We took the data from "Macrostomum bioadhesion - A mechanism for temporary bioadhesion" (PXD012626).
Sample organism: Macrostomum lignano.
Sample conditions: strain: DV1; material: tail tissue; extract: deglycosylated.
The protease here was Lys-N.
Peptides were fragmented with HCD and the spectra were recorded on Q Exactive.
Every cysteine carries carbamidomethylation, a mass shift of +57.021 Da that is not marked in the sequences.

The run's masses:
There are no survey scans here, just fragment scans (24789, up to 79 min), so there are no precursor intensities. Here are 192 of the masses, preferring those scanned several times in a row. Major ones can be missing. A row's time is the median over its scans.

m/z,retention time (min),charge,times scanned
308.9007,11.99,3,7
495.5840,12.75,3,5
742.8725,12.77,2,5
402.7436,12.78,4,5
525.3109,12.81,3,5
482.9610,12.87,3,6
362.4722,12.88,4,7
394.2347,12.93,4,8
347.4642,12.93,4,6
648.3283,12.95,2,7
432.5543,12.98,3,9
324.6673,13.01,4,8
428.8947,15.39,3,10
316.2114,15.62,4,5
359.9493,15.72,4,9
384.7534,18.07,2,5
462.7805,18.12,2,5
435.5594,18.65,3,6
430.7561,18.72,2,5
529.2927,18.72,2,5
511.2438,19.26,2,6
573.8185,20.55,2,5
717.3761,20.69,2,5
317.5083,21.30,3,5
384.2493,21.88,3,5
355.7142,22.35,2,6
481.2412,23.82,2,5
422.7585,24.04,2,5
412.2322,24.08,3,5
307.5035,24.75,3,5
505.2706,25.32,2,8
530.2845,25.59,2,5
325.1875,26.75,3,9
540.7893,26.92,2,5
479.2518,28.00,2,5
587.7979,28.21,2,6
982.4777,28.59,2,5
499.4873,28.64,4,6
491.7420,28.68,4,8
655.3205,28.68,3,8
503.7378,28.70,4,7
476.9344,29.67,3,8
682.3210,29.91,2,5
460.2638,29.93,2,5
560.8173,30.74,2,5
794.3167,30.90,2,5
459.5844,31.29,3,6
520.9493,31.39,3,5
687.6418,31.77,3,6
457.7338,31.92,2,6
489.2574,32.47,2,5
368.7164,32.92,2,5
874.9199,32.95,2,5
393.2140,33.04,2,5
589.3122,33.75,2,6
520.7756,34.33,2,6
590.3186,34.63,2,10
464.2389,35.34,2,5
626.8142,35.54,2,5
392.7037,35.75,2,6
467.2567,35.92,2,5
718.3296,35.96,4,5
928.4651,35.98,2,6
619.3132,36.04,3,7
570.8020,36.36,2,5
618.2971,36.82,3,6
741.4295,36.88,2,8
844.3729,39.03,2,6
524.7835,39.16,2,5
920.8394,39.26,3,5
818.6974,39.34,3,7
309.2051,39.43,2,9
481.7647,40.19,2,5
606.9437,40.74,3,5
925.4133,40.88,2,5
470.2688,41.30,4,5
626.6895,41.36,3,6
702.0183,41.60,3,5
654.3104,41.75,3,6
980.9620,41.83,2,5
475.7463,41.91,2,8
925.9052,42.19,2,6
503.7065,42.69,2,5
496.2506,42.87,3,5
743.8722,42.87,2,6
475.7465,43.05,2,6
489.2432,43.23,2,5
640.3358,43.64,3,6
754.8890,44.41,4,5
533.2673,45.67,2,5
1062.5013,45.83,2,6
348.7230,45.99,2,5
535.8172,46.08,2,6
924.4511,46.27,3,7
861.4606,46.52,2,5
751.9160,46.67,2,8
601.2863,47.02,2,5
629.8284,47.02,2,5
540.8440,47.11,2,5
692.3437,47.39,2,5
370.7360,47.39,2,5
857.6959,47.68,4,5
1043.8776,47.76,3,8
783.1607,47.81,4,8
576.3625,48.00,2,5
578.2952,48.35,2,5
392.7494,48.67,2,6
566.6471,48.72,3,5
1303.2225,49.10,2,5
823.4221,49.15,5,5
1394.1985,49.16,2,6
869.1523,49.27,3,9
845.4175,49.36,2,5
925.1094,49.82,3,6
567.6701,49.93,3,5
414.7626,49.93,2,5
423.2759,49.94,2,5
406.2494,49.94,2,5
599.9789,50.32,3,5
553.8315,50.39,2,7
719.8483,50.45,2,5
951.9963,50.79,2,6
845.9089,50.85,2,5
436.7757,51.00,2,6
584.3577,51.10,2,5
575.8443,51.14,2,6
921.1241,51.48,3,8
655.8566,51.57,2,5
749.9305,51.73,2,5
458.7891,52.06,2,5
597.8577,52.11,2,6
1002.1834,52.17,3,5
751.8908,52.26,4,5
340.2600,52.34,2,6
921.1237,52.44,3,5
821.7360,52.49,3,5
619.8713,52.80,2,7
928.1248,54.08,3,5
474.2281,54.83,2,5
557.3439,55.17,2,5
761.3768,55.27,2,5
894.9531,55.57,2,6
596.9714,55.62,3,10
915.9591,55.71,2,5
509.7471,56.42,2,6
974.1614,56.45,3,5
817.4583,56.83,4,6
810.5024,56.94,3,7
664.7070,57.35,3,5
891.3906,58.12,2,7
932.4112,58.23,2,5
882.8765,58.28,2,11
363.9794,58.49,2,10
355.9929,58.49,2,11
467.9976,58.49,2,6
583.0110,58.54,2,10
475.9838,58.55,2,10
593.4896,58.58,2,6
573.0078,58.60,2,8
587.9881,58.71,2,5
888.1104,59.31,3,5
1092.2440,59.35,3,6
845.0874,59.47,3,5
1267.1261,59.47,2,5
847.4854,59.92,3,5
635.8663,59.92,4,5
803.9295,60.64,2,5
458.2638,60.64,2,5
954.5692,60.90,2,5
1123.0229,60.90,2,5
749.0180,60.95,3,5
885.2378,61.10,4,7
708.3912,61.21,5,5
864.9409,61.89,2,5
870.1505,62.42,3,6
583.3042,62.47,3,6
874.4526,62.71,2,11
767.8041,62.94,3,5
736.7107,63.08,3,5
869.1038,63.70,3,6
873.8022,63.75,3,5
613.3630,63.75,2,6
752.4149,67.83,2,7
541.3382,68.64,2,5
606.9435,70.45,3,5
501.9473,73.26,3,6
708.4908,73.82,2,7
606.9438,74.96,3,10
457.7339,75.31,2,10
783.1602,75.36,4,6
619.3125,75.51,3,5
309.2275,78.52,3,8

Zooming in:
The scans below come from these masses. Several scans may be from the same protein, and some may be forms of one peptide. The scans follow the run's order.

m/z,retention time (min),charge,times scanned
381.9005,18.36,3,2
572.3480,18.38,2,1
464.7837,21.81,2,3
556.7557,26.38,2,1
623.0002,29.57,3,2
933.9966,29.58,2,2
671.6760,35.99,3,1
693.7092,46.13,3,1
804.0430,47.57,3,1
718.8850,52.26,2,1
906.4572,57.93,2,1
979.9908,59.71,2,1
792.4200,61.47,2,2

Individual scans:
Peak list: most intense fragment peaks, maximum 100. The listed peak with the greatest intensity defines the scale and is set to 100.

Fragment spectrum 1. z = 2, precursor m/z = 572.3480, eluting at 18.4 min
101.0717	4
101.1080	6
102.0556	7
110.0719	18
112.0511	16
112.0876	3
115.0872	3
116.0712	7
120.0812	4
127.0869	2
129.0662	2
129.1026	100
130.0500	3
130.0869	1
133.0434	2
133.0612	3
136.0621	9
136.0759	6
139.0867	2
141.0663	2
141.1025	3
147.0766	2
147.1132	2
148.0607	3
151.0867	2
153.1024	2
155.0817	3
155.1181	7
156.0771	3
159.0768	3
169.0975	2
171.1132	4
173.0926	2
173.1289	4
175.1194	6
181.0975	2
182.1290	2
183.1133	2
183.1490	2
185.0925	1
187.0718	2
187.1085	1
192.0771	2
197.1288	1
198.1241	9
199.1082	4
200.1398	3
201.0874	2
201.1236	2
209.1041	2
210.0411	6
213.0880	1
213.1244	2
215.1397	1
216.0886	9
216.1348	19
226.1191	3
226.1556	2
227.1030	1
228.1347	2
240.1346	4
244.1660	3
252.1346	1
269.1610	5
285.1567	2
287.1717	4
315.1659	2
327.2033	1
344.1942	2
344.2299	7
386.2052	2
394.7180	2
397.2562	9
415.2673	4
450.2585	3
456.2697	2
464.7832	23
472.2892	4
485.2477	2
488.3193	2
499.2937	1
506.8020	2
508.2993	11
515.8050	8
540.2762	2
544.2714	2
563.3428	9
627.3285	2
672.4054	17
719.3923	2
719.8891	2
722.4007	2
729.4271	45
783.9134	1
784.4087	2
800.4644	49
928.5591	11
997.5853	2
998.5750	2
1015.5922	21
Peptide: KSKAGPSSRLL
Match confidence: 99%
Source protein: Uncharacterized protein (BOX15_Mlig005470g1, A0A267GML3)
Peak labels:
101.0717  int. AG-CO
101.1080  a1
112.0876  R-NH3 immonium
127.0869  int. GP-CO
129.0662  int. AG
155.0817  int. GP
185.0925  int. PS
198.1241  b2-H2O
199.1082  b2-NH3
200.1398  int. KA
216.1348  b2
226.1191  int. AGP
228.1347  b5-NH3^2
269.1610  int. SKA-H2O
287.1717  int. SKA
327.2033  b3-NH3
344.1942  int. SKAG
344.2299  b3
397.2562  b4-H2O
415.2673  b4
450.2585  b9^2
456.2697  y9-NH3^2
464.7832  y9^2
472.2892  b5
488.3193  y4
499.2937  y10-H2O^2
506.8020  b10^2
508.2993  y10^2
563.3428  prec-H2O^2
672.4054  y6
729.4271  y7
800.4644  y8
928.5591  y9
997.5853  y10-H2O
1015.5922  y10

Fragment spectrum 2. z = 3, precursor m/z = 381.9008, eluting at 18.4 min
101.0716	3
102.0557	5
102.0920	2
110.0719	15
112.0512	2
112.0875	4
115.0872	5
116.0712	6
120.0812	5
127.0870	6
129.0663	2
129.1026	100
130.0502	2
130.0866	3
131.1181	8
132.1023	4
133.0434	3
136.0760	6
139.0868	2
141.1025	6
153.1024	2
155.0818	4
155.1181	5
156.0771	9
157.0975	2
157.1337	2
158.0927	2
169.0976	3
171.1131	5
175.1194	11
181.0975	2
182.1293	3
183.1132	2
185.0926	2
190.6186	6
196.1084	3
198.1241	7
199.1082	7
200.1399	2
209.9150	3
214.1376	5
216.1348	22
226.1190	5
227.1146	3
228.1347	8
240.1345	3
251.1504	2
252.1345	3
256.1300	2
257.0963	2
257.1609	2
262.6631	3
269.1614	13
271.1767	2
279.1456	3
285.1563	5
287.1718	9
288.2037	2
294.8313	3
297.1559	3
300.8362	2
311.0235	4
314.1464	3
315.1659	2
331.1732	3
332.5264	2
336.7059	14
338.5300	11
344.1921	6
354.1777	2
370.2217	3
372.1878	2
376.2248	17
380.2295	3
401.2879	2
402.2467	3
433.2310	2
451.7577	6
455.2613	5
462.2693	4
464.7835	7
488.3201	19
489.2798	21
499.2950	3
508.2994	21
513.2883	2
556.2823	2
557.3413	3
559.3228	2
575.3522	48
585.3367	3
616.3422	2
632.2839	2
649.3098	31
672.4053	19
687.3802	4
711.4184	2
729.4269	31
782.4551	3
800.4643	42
Same neutral mass as scan 1, in a different charge state and at about the same time. Recurring here: scan 1's b2, y4, y6, y7, y8, y9^2 and y10^2.
Peptide: KSKAGPSSRLL
Match confidence: 98%
Source protein: Uncharacterized protein (BOX15_Mlig005470g1, A0A267GML3)
Peak labels:
112.0875  R-NH3 immonium
132.1023  y1
198.1241  b2-H2O
199.1082  b2-NH3
216.1348  b2
226.1190  int. AGP
228.1347  b5-NH3^2
257.1609  int. KAG
269.1614  int. SKA-H2O
287.1718  int. SKA
331.1732  int. SSR
336.7059  y6^2
344.1921  int. SKAG
376.2248  prec-NH3^3
401.2879  y3
455.2613  b5-NH3
464.7835  y9^2
488.3201  y4
499.2950  y10-H2O^2
508.2994  y10^2
557.3413  y5-H2O
575.3522  y5
672.4053  y6
711.4184  y7-H2O
729.4269  y7
782.4551  y8-H2O
800.4643  y8

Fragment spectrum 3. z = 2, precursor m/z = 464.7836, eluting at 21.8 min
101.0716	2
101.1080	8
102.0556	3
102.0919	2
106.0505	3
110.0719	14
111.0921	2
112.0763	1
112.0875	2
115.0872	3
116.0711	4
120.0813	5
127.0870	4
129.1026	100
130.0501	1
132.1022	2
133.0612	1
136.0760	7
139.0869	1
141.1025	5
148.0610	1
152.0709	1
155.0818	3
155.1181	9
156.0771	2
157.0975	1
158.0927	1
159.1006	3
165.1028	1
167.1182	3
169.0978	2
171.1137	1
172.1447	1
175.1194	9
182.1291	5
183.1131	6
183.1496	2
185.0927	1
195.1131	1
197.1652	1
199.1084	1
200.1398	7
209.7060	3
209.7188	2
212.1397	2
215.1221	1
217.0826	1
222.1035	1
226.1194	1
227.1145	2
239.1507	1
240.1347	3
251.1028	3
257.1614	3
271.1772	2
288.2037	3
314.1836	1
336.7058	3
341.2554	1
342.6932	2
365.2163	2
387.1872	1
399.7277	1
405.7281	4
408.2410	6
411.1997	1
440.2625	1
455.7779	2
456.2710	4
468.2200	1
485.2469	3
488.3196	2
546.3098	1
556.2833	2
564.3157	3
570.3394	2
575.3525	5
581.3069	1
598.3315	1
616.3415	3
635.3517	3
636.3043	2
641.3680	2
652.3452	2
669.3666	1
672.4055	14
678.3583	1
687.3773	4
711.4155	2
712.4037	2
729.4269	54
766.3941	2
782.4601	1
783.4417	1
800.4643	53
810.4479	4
Against scan 2, the neutral mass is about 215.13 Da lighter. Recurring here: scan 2's y1, y4, y5, y6, y6^2, y7 and y8.
Peptide: KAGPSSRLL
Match confidence: 99%
Source protein: Uncharacterized protein (BOX15_Mlig005470g1, A0A267GML3)
Peak labels:
101.1080  a1
112.0875  R-NH3 immonium
132.1022  y1
169.0978  b4-NH3^2
172.1447  a2
182.1291  b2-H2O
183.1131  b2-NH3
200.1398  b2
226.1194  int. AGP
239.1507  b3-H2O
240.1347  b3-NH3
257.1614  b3
336.7058  y6^2
342.6932  b7^2
365.2163  y7^2
455.7779  prec-H2O^2
456.2710  prec-NH3^2
488.3196  y4
575.3525  y5
672.4055  y6
711.4155  y7-H2O
712.4037  y7-NH3
729.4269  y7
782.4601  y8-H2O
783.4417  y8-NH3
800.4643  y8

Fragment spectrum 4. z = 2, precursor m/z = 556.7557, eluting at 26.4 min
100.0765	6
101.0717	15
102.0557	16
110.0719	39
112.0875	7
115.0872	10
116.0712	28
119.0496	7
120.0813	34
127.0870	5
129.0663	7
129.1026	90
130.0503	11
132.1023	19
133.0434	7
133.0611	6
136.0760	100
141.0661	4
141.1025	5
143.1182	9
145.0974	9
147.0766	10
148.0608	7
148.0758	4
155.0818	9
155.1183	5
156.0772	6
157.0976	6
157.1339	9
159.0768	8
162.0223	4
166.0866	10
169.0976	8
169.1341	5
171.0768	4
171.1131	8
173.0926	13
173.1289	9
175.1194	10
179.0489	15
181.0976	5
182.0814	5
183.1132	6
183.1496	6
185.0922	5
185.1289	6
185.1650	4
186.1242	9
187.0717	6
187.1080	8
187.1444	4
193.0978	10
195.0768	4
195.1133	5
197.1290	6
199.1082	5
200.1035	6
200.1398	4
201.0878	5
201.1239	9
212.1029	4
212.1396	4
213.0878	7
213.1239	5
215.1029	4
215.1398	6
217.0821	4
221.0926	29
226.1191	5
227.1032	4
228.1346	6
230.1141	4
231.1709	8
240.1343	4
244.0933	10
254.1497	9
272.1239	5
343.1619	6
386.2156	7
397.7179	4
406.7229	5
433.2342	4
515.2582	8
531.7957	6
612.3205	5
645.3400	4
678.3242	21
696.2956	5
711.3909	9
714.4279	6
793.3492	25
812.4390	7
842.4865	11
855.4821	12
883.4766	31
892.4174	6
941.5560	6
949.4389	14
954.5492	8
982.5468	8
Peptide: YGVDYERNP
Match confidence: 99%
Source protein: Uncharacterized protein (BOX15_Mlig005470g1, A0A267GML3)
Peak labels:
102.0557  E immonium
112.0875  R-NH3 immonium
116.0712  y1
136.0760  Y immonium
193.0978  a2
212.1029  y2-H2O
213.0878  y2-NH3
221.0926  b2
230.1141  y2
272.1239  int. GVD
386.2156  y3
515.2582  y4
678.3242  y5
793.3492  y6
892.4174  y7
949.4389  y8

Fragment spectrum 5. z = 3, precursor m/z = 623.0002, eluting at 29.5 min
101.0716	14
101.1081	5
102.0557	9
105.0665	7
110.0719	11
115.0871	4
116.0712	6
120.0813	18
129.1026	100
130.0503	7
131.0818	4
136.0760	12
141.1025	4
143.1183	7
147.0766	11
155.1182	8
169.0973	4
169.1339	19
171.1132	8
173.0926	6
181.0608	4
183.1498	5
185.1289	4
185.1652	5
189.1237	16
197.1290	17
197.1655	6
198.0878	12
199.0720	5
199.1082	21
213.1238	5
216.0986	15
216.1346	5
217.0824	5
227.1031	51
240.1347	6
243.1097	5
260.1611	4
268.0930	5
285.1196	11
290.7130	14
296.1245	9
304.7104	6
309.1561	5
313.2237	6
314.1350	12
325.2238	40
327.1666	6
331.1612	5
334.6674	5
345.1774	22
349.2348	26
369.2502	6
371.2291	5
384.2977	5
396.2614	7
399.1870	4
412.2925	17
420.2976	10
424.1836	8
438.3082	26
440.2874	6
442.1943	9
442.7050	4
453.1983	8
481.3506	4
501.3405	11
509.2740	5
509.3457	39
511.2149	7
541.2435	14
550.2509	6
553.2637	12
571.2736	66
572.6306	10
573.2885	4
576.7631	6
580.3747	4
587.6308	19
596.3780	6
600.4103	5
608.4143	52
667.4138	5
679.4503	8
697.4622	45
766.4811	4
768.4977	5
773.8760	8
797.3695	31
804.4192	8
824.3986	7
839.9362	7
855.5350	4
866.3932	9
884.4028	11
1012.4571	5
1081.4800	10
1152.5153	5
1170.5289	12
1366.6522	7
Peptide: KSEPEPESQSAPVKIAVA
Match confidence: 99%
Source protein: Uncharacterized protein (BOX15_Mlig005470g1, A0A267GML3)
Peak labels:
101.0716  Q immonium
101.1081  a1
102.0557  E immonium
171.1132  y2-H2O
173.0926  b3^2
189.1237  y2
199.1082  b2-NH3
216.1346  b2
260.1611  y3
296.1245  int. SEP-H2O
313.2237  int. KIA
314.1350  int. SEP
325.2238  int. PVK
327.1666  b3-H2O
334.6674  b6^2
345.1774  b3
349.2348  y7^2
396.2614  int. APVK
399.1870  b7^2
412.2925  int. VKIA
438.3082  int. PVKI
442.1943  int. PESQ
442.7050  b8^2
453.1983  int. EPEP
501.3405  y5
509.3457  int. PVKIA
541.2435  b10-H2O^2
550.2509  b10^2
553.2637  b5-H2O
571.2736  b5
576.7631  b11-H2O^2
600.4103  y6
608.4143  int. PVKIAV
697.4622  y7
768.4977  y8
797.3695  b7
804.4192  b15^2
839.9362  b16^2
855.5350  y9
866.3932  b8-H2O
884.4028  b8
1012.4571  b9
1081.4800  b10-H2O
1152.5153  b11-H2O
1170.5289  b11
1366.6522  b13

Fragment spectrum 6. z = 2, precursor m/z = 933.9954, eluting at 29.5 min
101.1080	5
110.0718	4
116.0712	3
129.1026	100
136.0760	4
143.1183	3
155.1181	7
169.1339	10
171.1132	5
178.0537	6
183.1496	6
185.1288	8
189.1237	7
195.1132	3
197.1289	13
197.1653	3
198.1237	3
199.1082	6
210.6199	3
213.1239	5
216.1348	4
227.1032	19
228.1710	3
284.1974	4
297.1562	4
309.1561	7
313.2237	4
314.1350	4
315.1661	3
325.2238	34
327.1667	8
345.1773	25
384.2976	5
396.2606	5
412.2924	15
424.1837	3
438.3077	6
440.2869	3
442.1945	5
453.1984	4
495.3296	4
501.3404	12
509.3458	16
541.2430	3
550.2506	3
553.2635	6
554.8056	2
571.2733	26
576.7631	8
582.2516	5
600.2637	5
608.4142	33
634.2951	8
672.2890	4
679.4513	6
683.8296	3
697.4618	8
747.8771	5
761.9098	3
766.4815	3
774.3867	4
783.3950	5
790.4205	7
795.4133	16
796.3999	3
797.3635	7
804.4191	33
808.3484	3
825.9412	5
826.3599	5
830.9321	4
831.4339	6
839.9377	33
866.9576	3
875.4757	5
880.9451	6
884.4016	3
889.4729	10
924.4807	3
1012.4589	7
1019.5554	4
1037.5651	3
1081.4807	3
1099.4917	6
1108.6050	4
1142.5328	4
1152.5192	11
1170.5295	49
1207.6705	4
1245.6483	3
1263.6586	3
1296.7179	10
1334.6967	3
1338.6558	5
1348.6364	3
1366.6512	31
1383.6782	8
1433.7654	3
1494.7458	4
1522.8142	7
Same neutral mass as scan 5, in a different charge state and at about the same time. Shared peaks include scan 5's b10^2, b11, b13, b15^2, b16^2, y2, y5 and y7.
Peptide: KSEPEPESQSAPVKIAVA
Match confidence: 99%
Source protein: Uncharacterized protein (BOX15_Mlig005470g1, A0A267GML3)
Peak labels:
101.1080  a1
169.1339  int. PV-CO
171.1132  y2-H2O
185.1288  int. IA
189.1237  y2
197.1289  int. PV
198.1237  b2-H2O
199.1082  b2-NH3
216.1348  b2
227.1032  int. EP
228.1710  int. VK
284.1974  int. IAV
313.2237  int. KIA
314.1350  int. SEP
325.2238  int. PVK
327.1667  b3-H2O
345.1773  b3
396.2606  int. APVK
412.2924  int. VKIA
438.3077  int. PVKI
442.1945  int. PESQ
453.1984  int. EPEP
501.3404  y5
509.3458  int. PVKIA
541.2430  b10-H2O^2
550.2506  b10^2
553.2635  b5-H2O
571.2733  b5
576.7631  b11-H2O^2
600.2637  int. PESQSA
608.4142  int. PVKIAV
634.2951  b12^2
683.8296  b13^2
697.4618  y7
747.8771  b14^2
761.9098  y15^2
795.4133  b15-H2O^2
797.3635  b7
804.4191  b15^2
830.9321  b16-H2O^2
831.4339  b16-H2O^2 isotope
839.9377  b16^2
884.4016  b8
889.4729  b17^2
1012.4589  b9
1081.4807  b10-H2O
1099.4917  b10
1142.5328  a11
1152.5192  b11-H2O
1170.5295  b11
1296.7179  y13
1338.6558  a13
1348.6364  b13-H2O
1366.6512  b13
1494.7458  b14
1522.8142  y15

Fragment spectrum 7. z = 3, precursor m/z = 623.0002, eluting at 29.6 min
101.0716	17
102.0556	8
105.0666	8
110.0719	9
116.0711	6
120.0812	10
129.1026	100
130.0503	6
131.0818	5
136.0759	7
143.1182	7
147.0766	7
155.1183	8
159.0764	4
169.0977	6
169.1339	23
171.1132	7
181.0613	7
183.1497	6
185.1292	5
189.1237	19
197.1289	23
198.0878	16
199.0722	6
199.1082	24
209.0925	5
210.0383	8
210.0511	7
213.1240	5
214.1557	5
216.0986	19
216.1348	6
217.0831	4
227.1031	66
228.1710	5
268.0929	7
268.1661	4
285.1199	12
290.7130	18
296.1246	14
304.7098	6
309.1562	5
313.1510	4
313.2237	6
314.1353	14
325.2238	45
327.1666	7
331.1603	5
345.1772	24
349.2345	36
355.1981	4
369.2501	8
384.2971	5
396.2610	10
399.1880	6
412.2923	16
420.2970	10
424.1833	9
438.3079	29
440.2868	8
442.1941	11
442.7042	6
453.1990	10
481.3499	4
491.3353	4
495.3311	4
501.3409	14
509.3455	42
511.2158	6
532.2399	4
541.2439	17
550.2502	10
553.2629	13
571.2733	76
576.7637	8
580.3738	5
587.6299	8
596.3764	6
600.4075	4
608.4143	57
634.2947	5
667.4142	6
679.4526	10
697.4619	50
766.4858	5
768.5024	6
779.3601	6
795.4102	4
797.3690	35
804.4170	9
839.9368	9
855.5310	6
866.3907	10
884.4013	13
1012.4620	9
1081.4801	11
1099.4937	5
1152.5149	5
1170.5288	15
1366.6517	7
The same precursor as scan 5 and at about the same time. Recurring here: that scan's b16^2, y2, y5, y6, y7, y7^2, y8 and y9.
Peptide: KSEPEPESQSAPVKIAVA
Match confidence: 99%
Source protein: Uncharacterized protein (BOX15_Mlig005470g1, A0A267GML3)
Peak labels:
101.0716  Q immonium
102.0556  E immonium
171.1132  y2-H2O
189.1237  y2
199.1082  b2-NH3
216.1348  b2
268.1661  int. APV
296.1246  int. SEP-H2O
313.2237  int. KIA
314.1353  int. SEP
325.2238  int. PVK
327.1666  b3-H2O
345.1772  b3
349.2345  y7^2
355.1981  int. SAPV
396.2610  int. APVK
399.1880  b7^2
412.2923  int. VKIA
438.3079  int. PVKI
442.1941  int. PESQ
442.7042  b8^2
453.1990  int. EPEP
501.3409  y5
509.3455  int. PVKIA
541.2439  b10-H2O^2
550.2502  b10^2
553.2629  b5-H2O
571.2733  b5
576.7637  b11-H2O^2
600.4075  y6
608.4143  int. PVKIAV
634.2947  b12^2
697.4619  y7
768.5024  y8
779.3601  b7-H2O
795.4102  b15-H2O^2
797.3690  b7
804.4170  b15^2
839.9368  b16^2
855.5310  y9
866.3907  b8-H2O
884.4013  b8
1012.4620  b9
1081.4801  b10-H2O
1099.4937  b10
1152.5149  b11-H2O
1170.5288  b11
1366.6517  b13

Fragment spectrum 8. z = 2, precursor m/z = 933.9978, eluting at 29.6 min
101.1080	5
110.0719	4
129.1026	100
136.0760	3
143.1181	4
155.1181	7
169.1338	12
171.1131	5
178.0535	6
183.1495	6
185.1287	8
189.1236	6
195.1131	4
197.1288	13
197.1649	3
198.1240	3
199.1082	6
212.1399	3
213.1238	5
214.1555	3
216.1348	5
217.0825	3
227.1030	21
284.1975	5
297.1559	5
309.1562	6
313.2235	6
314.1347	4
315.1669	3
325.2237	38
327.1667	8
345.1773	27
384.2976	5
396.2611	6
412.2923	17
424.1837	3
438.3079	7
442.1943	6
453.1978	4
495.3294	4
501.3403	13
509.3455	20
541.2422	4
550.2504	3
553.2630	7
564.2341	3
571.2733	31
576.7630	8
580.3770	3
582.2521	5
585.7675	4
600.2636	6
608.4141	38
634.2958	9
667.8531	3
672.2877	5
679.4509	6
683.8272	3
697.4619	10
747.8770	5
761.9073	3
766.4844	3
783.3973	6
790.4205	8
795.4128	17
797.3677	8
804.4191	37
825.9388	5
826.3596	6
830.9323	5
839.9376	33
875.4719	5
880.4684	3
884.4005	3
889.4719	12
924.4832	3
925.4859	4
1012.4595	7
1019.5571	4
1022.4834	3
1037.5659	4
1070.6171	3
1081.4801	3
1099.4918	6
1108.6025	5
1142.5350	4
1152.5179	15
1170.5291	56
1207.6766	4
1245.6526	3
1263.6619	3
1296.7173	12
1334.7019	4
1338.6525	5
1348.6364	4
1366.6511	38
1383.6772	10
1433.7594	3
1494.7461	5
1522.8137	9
Same neutral mass as scan 5, in a different charge state and at about the same time. Shared peaks include that scan's b10^2, b11, b13, b15^2, b16^2, y2, y5 and y7.
Peptide: KSEPEPESQSAPVKIAVA
Match confidence: 99%
Source protein: Uncharacterized protein (BOX15_Mlig005470g1, A0A267GML3)
Peak labels:
101.1080  a1
169.1338  int. PV-CO
171.1131  y2-H2O
185.1287  int. IA
189.1236  y2
197.1288  int. PV
198.1240  b2-H2O
199.1082  b2-NH3
216.1348  b2
217.0825  int. SE
227.1030  int. EP
284.1975  int. IAV
313.2235  int. KIA
314.1347  int. SEP
325.2237  int. PVK
327.1667  b3-H2O
345.1773  b3
396.2611  int. APVK
412.2923  int. VKIA
438.3079  int. PVKI
442.1943  int. PESQ
453.1978  int. EPEP
501.3403  y5
509.3455  int. PVKIA
541.2422  b10-H2O^2
550.2504  b10^2
553.2630  b5-H2O
571.2733  b5
576.7630  b11-H2O^2
585.7675  b11^2
600.2636  int. PESQSA
608.4141  int. PVKIAV
634.2958  b12^2
683.8272  b13^2
697.4619  y7
747.8770  b14^2
761.9073  y15^2
795.4128  b15-H2O^2
797.3677  b7
804.4191  b15^2
830.9323  b16-H2O^2
839.9376  b16^2
880.4684  b17-H2O^2
884.4005  b8
889.4719  b17^2
925.4859  prec-NH3^2
1012.4595  b9
1070.6171  y11
1081.4801  b10-H2O
1099.4918  b10
1142.5350  a11
1152.5179  b11-H2O
1170.5291  b11
1296.7173  y13
1338.6525  a13
1348.6364  b13-H2O
1366.6511  b13
1494.7461  b14
1522.8137  y15

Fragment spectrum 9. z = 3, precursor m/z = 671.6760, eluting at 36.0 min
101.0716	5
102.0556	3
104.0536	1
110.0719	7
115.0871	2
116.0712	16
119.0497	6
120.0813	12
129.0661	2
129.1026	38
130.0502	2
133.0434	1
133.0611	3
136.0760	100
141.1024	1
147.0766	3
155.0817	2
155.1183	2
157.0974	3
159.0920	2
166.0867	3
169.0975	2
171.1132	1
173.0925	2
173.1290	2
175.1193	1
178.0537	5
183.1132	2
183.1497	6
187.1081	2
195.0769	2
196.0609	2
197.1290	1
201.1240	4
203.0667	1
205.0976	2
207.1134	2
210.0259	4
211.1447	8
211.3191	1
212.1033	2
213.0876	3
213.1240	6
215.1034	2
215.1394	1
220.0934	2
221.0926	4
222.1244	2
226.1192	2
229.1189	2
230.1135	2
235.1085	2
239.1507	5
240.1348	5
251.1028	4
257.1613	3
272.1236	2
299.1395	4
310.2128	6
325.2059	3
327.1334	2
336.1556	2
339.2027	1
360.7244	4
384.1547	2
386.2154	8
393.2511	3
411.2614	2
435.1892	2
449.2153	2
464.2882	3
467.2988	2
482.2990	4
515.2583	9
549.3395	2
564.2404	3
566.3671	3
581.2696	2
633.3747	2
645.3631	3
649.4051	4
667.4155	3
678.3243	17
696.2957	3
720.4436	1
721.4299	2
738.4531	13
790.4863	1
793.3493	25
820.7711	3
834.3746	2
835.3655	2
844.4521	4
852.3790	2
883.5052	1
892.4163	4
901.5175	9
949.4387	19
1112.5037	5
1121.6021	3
Against scan 4, this peptide measures about 900.51 Da heavier. Shared peaks include that scan's y1, y2, y3, y4, y5, y6, y7 and y8. Shifted by that mass: scan 4's b2 to 1121.6021 (b10 here).
Peptide: KQPLVTAYYGVDYERNP
Match confidence: 99%
Source protein: Uncharacterized protein (BOX15_Mlig005470g1, A0A267GML3)
Peak labels:
101.0716  Q immonium
102.0556  E immonium
116.0712  y1
129.1026  int. GV-CO
136.0760  Y immonium
155.0817  int. TA-H2O
157.0974  int. GV
169.0975  b3-NH3^2
173.0925  int. TA
173.1290  int. VT-CO
183.1132  int. VT-H2O
183.1497  int. PL-CO
187.1081  int. VD-CO
201.1240  int. VT
207.1134  int. AY-CO
211.1447  int. PL
212.1033  y2-H2O
213.0876  y2-NH3
215.1034  int. VD
221.0926  int. YG
226.1192  int. QP
230.1135  y2
235.1085  int. AY
239.1507  b2-H2O
240.1348  b2-NH3
257.1613  b2
272.1236  int. GVD
299.1395  int. YY-CO
310.2128  int. PLV
325.2059  b6-H2O^2
327.1334  int. YY
336.1556  int. TAY
339.2027  int. QPL
360.7244  b7-H2O^2
384.1547  int. YYG
386.2154  y3
411.2614  int. PLVT
435.1892  int. YGVD
449.2153  int. YER
467.2988  b4
482.2990  int. PLVTA
515.2583  y4
549.3395  b5-NH3
564.2404  int. DYER
566.3671  b5
645.3631  int. PLVTAY
649.4051  b6-H2O
667.4155  b6
678.3243  y5
720.4436  b7-H2O
721.4299  b7-NH3
738.4531  b7
793.3493  y6
883.5052  b8-H2O
892.4163  y7
901.5175  b8
949.4387  y8
1112.5037  y9
1121.6021  b10

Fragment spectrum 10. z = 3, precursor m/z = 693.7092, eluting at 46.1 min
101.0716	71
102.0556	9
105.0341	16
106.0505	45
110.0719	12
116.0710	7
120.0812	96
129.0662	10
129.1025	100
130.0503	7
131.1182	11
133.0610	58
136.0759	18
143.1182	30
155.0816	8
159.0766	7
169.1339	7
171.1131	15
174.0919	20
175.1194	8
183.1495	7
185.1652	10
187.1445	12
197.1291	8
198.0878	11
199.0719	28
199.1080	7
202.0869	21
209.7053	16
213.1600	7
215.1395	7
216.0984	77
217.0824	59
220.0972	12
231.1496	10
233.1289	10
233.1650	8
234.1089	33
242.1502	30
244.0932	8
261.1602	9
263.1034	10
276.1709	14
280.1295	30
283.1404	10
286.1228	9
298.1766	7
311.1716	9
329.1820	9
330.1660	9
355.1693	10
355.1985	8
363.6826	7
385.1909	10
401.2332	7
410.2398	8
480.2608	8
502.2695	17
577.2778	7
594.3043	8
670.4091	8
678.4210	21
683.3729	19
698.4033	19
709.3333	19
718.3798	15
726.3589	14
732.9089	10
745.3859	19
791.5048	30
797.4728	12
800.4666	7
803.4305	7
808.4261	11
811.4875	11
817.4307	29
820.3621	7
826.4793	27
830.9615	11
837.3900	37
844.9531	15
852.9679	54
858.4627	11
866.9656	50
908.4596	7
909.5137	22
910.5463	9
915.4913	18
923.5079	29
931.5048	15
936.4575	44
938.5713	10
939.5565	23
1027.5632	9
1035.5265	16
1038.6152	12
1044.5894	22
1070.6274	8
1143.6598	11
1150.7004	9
Peptide: KFGFNDQVVIMRPTVLQS
Match confidence: 99%
Source protein: Uncharacterized protein (BOX15_Mlig005470g1, A0A267GML3)
Peak labels:
101.0716  Q immonium
106.0505  y1
120.0812  F immonium
216.0984  y2-H2O
217.0824  y2-NH3
234.1089  y2
276.1709  b2
298.1766  int. PTV
329.1820  y3-H2O
330.1660  y3-NH3
355.1693  b6^2
401.2332  int. IMR
480.2608  b4
577.2778  b5-NH3
594.3043  b5
709.3333  b6
718.3798  b12^2
800.4666  y7
808.4261  b14-H2O^2
817.4307  b14^2
820.3621  b7-NH3
837.3900  b7
866.9656  b15^2
908.4596  a8
923.5079  b16^2
931.5048  y8
936.4575  b8
1027.5632  y9-NH3
1035.5265  b9
1044.5894  y9
1143.6598  y10

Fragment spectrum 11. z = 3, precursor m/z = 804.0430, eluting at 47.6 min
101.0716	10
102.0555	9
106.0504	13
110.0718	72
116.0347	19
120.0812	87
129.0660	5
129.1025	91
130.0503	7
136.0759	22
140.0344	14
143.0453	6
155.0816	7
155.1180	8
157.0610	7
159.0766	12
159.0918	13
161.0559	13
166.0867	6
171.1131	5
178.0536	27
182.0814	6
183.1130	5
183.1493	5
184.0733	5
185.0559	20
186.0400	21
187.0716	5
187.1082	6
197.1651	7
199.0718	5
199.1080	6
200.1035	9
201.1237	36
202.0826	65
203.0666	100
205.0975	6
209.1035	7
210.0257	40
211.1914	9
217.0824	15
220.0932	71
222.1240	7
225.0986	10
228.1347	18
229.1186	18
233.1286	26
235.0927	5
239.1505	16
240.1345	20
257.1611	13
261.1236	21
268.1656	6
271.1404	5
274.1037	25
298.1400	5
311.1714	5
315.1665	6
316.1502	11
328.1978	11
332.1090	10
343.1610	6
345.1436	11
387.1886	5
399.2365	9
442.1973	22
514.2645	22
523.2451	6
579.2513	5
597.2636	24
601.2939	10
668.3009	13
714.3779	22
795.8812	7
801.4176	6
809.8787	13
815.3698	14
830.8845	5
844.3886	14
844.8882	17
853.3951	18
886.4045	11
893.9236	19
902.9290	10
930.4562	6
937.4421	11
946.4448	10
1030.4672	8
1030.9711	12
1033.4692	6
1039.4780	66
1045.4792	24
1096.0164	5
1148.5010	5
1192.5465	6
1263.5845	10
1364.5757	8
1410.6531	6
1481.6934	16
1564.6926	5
Peptide: KQAADSLSEDFAFAHSVSADINS
Match confidence: 99%
Source protein: Uncharacterized protein (BOX15_Mlig005470g1, A0A267GML3)
Peak labels:
101.0716  Q immonium
102.0555  E immonium
106.0504  y1
110.0718  H immonium
120.0812  b2-H2O^2
159.0766  int. SA
183.1130  int. SL-H2O
187.0716  int. AD
187.1082  int. SV
199.0718  int. SE-H2O
200.1035  int. QA
201.1237  int. SL
202.0826  y2-H2O
203.0666  y2-NH3
209.1035  int. AH
217.0824  int. SE
220.0932  y2
225.0986  int. HS
228.1347  int. IN
229.1186  int. DI
239.1505  b2-H2O
240.1345  b2-NH3
257.1611  b2
271.1404  int. QAA
274.1037  int. ADS
311.1714  b3-NH3
315.1665  y3-H2O
316.1502  y3-NH3
328.1978  b3
332.1090  int. SED
343.1610  int. DIN
345.1436  int. AADS
387.1886  int. ADSL
399.2365  b4
514.2645  b5
523.2451  b10^2
601.2939  b6
714.3779  b7
801.4176  b8
809.8787  b15^2
844.3886  b16-H2O^2
844.8882  b16-NH3^2
853.3951  b16^2
893.9236  b17-H2O^2
902.9290  b17^2
930.4562  b9
937.4421  b18-H2O^2
946.4448  b18^2
1030.4672  b20-H2O^2
1030.9711  b20-NH3^2
1039.4780  b20^2
1045.4792  b10
1096.0164  b21^2
1192.5465  b11
1263.5845  b12
1410.6531  b13
1481.6934  b14

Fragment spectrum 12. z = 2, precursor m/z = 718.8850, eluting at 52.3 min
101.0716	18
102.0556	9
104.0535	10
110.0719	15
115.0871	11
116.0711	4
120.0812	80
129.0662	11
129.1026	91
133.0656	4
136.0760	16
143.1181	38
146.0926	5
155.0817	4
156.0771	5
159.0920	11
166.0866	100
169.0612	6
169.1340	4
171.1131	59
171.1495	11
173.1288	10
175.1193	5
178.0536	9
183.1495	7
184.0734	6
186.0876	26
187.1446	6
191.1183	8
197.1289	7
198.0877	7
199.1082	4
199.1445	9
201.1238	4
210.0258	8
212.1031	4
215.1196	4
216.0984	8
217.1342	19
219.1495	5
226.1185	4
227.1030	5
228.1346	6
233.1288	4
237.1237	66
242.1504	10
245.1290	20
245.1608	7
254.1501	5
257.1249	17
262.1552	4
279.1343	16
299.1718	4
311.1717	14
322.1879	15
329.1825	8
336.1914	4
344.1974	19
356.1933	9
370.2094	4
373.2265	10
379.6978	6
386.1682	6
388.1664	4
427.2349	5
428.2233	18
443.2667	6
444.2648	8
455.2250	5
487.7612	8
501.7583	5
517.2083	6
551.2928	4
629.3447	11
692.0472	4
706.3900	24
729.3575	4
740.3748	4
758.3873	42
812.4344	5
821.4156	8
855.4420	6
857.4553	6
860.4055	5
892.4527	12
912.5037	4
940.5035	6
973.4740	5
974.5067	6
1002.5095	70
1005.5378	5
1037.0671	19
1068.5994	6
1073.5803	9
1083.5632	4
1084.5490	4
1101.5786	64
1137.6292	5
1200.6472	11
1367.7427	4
Peptide: KLMAGQEPFVVAF
Match confidence: 99%
Source protein: Uncharacterized protein (BOX15_Mlig005470g1, A0A267GML3)
Peak labels:
101.0716  Q immonium
102.0556  E immonium
104.0535  M immonium
120.0812  F immonium
166.0866  y1
237.1237  y2
257.1249  int. AGQ
336.1914  y3
344.1974  int. PFV
373.2265  b3
379.6978  b7^2
386.1682  int. AGQE
388.1664  int. MAGQ
427.2349  b4-NH3
428.2233  b8^2
443.2667  int. PFVV
444.2648  b4
501.7583  b9^2
551.2928  b10^2
629.3447  b6
740.3748  b7-H2O
758.3873  b7
855.4420  b8
1002.5095  b9
1073.5803  a10
1083.5632  b10-H2O
1084.5490  b10-NH3
1101.5786  b10
1200.6472  b11

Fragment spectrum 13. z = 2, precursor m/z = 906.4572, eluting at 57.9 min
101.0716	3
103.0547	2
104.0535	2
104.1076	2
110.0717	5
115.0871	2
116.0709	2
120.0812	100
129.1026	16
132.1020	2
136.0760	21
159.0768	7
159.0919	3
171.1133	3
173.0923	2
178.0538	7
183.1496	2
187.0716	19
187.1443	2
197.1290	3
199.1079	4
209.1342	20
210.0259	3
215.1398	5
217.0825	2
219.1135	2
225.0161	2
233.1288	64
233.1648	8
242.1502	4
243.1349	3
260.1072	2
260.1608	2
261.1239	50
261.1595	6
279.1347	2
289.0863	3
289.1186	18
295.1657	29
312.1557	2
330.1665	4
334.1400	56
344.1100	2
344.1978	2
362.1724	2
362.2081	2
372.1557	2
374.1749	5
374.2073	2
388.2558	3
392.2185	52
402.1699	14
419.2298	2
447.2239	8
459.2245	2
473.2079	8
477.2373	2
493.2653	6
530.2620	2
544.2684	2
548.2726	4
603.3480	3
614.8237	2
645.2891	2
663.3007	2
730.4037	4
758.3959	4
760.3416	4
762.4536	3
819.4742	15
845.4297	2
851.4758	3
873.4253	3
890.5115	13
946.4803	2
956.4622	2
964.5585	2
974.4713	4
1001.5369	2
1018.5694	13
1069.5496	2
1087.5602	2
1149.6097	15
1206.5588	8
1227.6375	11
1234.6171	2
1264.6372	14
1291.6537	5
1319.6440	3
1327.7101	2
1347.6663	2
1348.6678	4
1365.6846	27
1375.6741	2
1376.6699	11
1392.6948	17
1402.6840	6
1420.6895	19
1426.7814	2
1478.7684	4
Peptide: DAFLTDMQAGRLTPYL
Match confidence: 99%
Source protein: Uncharacterized protein (BOX15_Mlig005470g1, A0A267GML3)
Peak labels:
101.0716  Q immonium
104.0535  M immonium
120.0812  F immonium
132.1020  y1
136.0760  Y immonium
159.0768  a2
171.1133  int. TP-CO
187.0716  b2
187.1443  int. LT-CO
197.1290  int. LT-H2O
199.1079  int. TP
215.1398  int. LT
217.0825  int. TD
219.1135  int. AF
233.1288  int. PY-CO
233.1648  int. FL-CO
260.1072  int. MQ
261.1239  int. PY
261.1595  int. FL
295.1657  y2
312.1557  int. LTD-H2O
330.1665  int. LTD
334.1400  b3
344.1978  int. FLT-H2O
362.1724  int. TPY
362.2081  int. FLT
374.2073  y3-H2O
392.2185  y3
419.2298  a4
447.2239  b4
477.2373  int. FLTD
493.2653  y4
530.2620  b5-H2O
548.2726  b5
645.2891  b6-H2O
663.3007  b6
762.4536  y6
819.4742  y7
890.5115  y8
1001.5369  y9-NH3
1018.5694  y9
1149.6097  y10
1206.5588  b11
1264.6372  y11
1291.6537  a12
1319.6440  b12
1347.6663  y12-H2O
1348.6678  y12-NH3
1365.6846  y12
1392.6948  a13
1402.6840  b13-H2O
1420.6895  b13
1478.7684  y13

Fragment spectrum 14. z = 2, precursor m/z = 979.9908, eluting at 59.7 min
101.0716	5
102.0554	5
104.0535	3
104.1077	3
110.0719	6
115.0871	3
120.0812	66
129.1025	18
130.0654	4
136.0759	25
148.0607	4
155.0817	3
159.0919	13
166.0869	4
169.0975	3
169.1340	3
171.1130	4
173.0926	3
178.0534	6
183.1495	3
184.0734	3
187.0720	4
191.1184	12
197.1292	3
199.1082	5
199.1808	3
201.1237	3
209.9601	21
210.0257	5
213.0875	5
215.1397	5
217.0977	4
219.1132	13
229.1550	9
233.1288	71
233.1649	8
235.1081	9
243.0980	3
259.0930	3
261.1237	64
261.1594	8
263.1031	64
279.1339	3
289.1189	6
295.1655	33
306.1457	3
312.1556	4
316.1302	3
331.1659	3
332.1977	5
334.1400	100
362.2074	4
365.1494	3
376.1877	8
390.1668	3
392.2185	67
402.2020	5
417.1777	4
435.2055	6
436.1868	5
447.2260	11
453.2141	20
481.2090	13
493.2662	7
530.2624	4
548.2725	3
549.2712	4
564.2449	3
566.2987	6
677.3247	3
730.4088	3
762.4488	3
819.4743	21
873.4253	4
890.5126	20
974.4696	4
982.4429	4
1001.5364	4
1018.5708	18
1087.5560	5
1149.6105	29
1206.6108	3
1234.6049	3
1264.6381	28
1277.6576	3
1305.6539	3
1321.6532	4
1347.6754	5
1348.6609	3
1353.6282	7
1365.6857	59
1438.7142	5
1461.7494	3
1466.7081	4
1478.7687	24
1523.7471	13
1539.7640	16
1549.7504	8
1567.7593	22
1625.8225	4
Compared with scan 13, this peptide measures about 147.07 Da heavier. Recurring here: scan 13's y6, y7, y8, y9, y10, y11, y12 and y13. Shifted by that mass: scan 13's b2 to 334.1400 (b3 here), b3 to 481.2090 (b4 here), b11 to 1353.6282 (b12 here), b12 to 1466.7081 (b13 here), b13 to 1567.7593 (b14 here).
Peptide: FDAFLTDMQAGRLTPYL
Match confidence: 99%
Source protein: Uncharacterized protein (BOX15_Mlig005470g1, A0A267GML3)
Peak labels:
101.0716  Q immonium
104.0535  M immonium
120.0812  F immonium
136.0759  Y immonium
171.1130  int. TP-CO
187.0720  int. DA
191.1184  int. AF-CO
197.1292  int. LT-H2O
199.1082  int. TP
215.1397  int. LT
219.1132  int. AF
233.1288  int. PY-CO
233.1649  int. FL-CO
235.1081  a2
261.1237  int. PY
261.1594  int. FL
263.1031  b2
295.1655  y2
306.1457  a3
316.1302  b3-H2O
332.1977  int. AFL
334.1400  b3
362.2074  int. FLT
392.2185  y3
447.2260  int. DAFL
453.2141  a4
481.2090  b4
493.2662  y4
566.2987  y10-H2O^2
762.4488  y6
819.4743  y7
890.5126  y8
1001.5364  y9-NH3
1018.5708  y9
1149.6105  y10
1264.6381  y11
1347.6754  y12-H2O
1348.6609  y12-NH3
1353.6282  b12
1365.6857  y12
1438.7142  a13
1461.7494  y13-NH3
1466.7081  b13
1478.7687  y13
1539.7640  a14
1549.7504  b14-H2O
1567.7593  b14

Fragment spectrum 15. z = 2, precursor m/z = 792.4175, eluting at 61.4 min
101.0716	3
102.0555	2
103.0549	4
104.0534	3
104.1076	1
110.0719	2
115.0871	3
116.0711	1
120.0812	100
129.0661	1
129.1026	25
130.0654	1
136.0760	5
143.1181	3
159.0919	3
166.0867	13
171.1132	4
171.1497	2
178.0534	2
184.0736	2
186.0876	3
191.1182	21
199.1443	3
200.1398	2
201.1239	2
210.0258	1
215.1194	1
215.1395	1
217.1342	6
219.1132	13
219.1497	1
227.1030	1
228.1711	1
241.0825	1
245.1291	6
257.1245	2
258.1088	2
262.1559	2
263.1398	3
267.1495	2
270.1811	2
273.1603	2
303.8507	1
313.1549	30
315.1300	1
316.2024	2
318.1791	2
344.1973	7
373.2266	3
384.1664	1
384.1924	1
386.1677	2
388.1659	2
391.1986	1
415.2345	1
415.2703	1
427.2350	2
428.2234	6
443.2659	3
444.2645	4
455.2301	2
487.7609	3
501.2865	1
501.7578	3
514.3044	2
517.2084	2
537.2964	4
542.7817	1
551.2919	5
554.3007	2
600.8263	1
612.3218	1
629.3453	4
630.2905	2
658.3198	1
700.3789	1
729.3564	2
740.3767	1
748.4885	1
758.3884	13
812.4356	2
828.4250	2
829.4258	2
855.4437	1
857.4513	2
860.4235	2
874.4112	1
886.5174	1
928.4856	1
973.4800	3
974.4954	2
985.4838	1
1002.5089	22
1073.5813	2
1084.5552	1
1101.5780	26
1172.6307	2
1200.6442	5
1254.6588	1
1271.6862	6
Relative to scan 12, the neutral mass is about 147.07 Da heavier. The peaks in common include scan 12's b8, b8^2, b9, b9^2, b10, b10^2, b11 and y1. Shifted by that mass: that scan's y2 to 384.1924 (y3 here).
Peptide: KLMAGQEPFVVAFF
Match confidence: 99%
Source protein: Uncharacterized protein (BOX15_Mlig005470g1, A0A267GML3)
Peak labels:
101.0716  Q immonium
102.0555  E immonium
104.0534  M immonium
120.0812  F immonium
129.0661  int. AG
143.1181  int. VA-CO
166.0867  y1
171.1132  int. VA
171.1497  int. VV-CO
186.0876  int. GQ
191.1182  int. AF-CO
199.1443  int. VV
217.1342  int. PF-CO
219.1132  int. AF
227.1030  int. EP
245.1291  int. PF
257.1245  int. AGQ
258.1088  int. QE
270.1811  int. VVA
313.1549  y2
315.1300  int. GQE
318.1791  int. VAF
344.1973  int. PFV
373.2266  b3
384.1924  y3
386.1677  int. AGQE
388.1659  int. MAGQ
427.2350  b4-NH3
428.2234  b8^2
443.2659  int. PFVV
444.2645  b4
501.2865  b5
501.7578  b9^2
514.3044  int. PFVVA
542.7817  b10-NH3^2
551.2919  b10^2
600.8263  b11^2
612.3218  b6-NH3
629.3453  b6
740.3767  b7-H2O
758.3884  b7
855.4437  b8
985.4838  b9-NH3
1002.5089  b9
1073.5813  a10
1084.5552  b10-NH3
1101.5780  b10
1200.6442  b11
1254.6588  b12-NH3
1271.6862  b12

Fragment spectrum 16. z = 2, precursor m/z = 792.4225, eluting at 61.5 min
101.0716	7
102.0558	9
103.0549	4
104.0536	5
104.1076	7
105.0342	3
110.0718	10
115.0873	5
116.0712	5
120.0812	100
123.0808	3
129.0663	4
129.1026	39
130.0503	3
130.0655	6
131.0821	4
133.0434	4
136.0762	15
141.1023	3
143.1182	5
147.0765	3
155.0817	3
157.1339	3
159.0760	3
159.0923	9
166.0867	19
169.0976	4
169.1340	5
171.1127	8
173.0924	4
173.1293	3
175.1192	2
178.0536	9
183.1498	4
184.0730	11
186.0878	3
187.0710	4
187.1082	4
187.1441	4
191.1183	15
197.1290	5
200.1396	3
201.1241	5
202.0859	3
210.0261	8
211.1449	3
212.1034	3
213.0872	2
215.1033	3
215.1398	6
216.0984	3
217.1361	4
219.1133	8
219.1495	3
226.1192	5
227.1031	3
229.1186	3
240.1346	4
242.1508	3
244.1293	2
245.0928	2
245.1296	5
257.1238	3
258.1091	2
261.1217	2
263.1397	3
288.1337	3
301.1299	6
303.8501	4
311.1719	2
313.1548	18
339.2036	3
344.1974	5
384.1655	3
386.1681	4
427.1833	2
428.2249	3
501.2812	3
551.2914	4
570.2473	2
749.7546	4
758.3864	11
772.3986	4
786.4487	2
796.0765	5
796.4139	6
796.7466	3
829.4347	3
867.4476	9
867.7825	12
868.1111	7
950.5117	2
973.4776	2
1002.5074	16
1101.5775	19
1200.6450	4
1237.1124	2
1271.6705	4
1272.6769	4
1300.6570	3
The same precursor as scan 15 and at about the same time. The peaks in common include that scan's b8^2, b9, b10, b10^2, b11, b12, y1 and y2.
Peptide: KLMAGQEPFVVAFF
Match confidence: 99%
Source protein: Uncharacterized protein (BOX15_Mlig005470g1, A0A267GML3)
Peak labels:
101.0716  Q immonium
102.0558  E immonium
104.0536  M immonium
120.0812  F immonium
166.0867  y1
257.1238  int. AGQ
313.1548  y2
344.1974  int. PFV
386.1681  int. AGQE
428.2249  b8^2
501.2812  b5
551.2914  b10^2
758.3864  b7
1002.5074  b9
1101.5775  b10
1200.6450  b11
1271.6705  b12
1272.6769  b12 isotope

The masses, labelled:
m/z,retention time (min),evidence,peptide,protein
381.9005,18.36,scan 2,KSKAGPSSRLL,Uncharacterized protein (A0A267GML3)
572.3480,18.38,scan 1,KSKAGPSSRLL,Uncharacterized protein (A0A267GML3)
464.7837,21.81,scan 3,KAGPSSRLL,Uncharacterized protein (A0A267GML3)
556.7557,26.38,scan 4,YGVDYERNP,Uncharacterized protein (A0A267GML3)
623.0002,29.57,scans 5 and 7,KSEPEPESQSAPVKIAVA,Uncharacterized protein (A0A267GML3)
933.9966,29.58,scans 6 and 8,KSEPEPESQSAPVKIAVA,Uncharacterized protein (A0A267GML3)
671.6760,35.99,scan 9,KQPLVTAYYGVDYERNP,Uncharacterized protein (A0A267GML3)
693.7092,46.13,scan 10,KFGFNDQVVIMRPTVLQS,Uncharacterized protein (A0A267GML3)
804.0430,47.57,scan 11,KQAADSLSEDFAFAHSVSADINS,Uncharacterized protein (A0A267GML3)
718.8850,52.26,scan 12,KLMAGQEPFVVAF,Uncharacterized protein (A0A267GML3)
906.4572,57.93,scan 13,DAFLTDMQAGRLTPYL,Uncharacterized protein (A0A267GML3)
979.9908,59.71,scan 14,FDAFLTDMQAGRLTPYL,Uncharacterized protein (A0A267GML3)
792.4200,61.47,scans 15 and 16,KLMAGQEPFVVAFF,Uncharacterized protein (A0A267GML3)

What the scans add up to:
- Scans 1, 2, 3, 4, 5, 6, 7, 8, 9, 10, 11, 12, 13, 14, 15 and 16: 11 peptides of Uncharacterized protein (BOX15_Mlig005470g1, A0A267GML3). These scans cover residues 124-134, 142-155, 167-207, 249-265 and 337-371 of its 490 residues.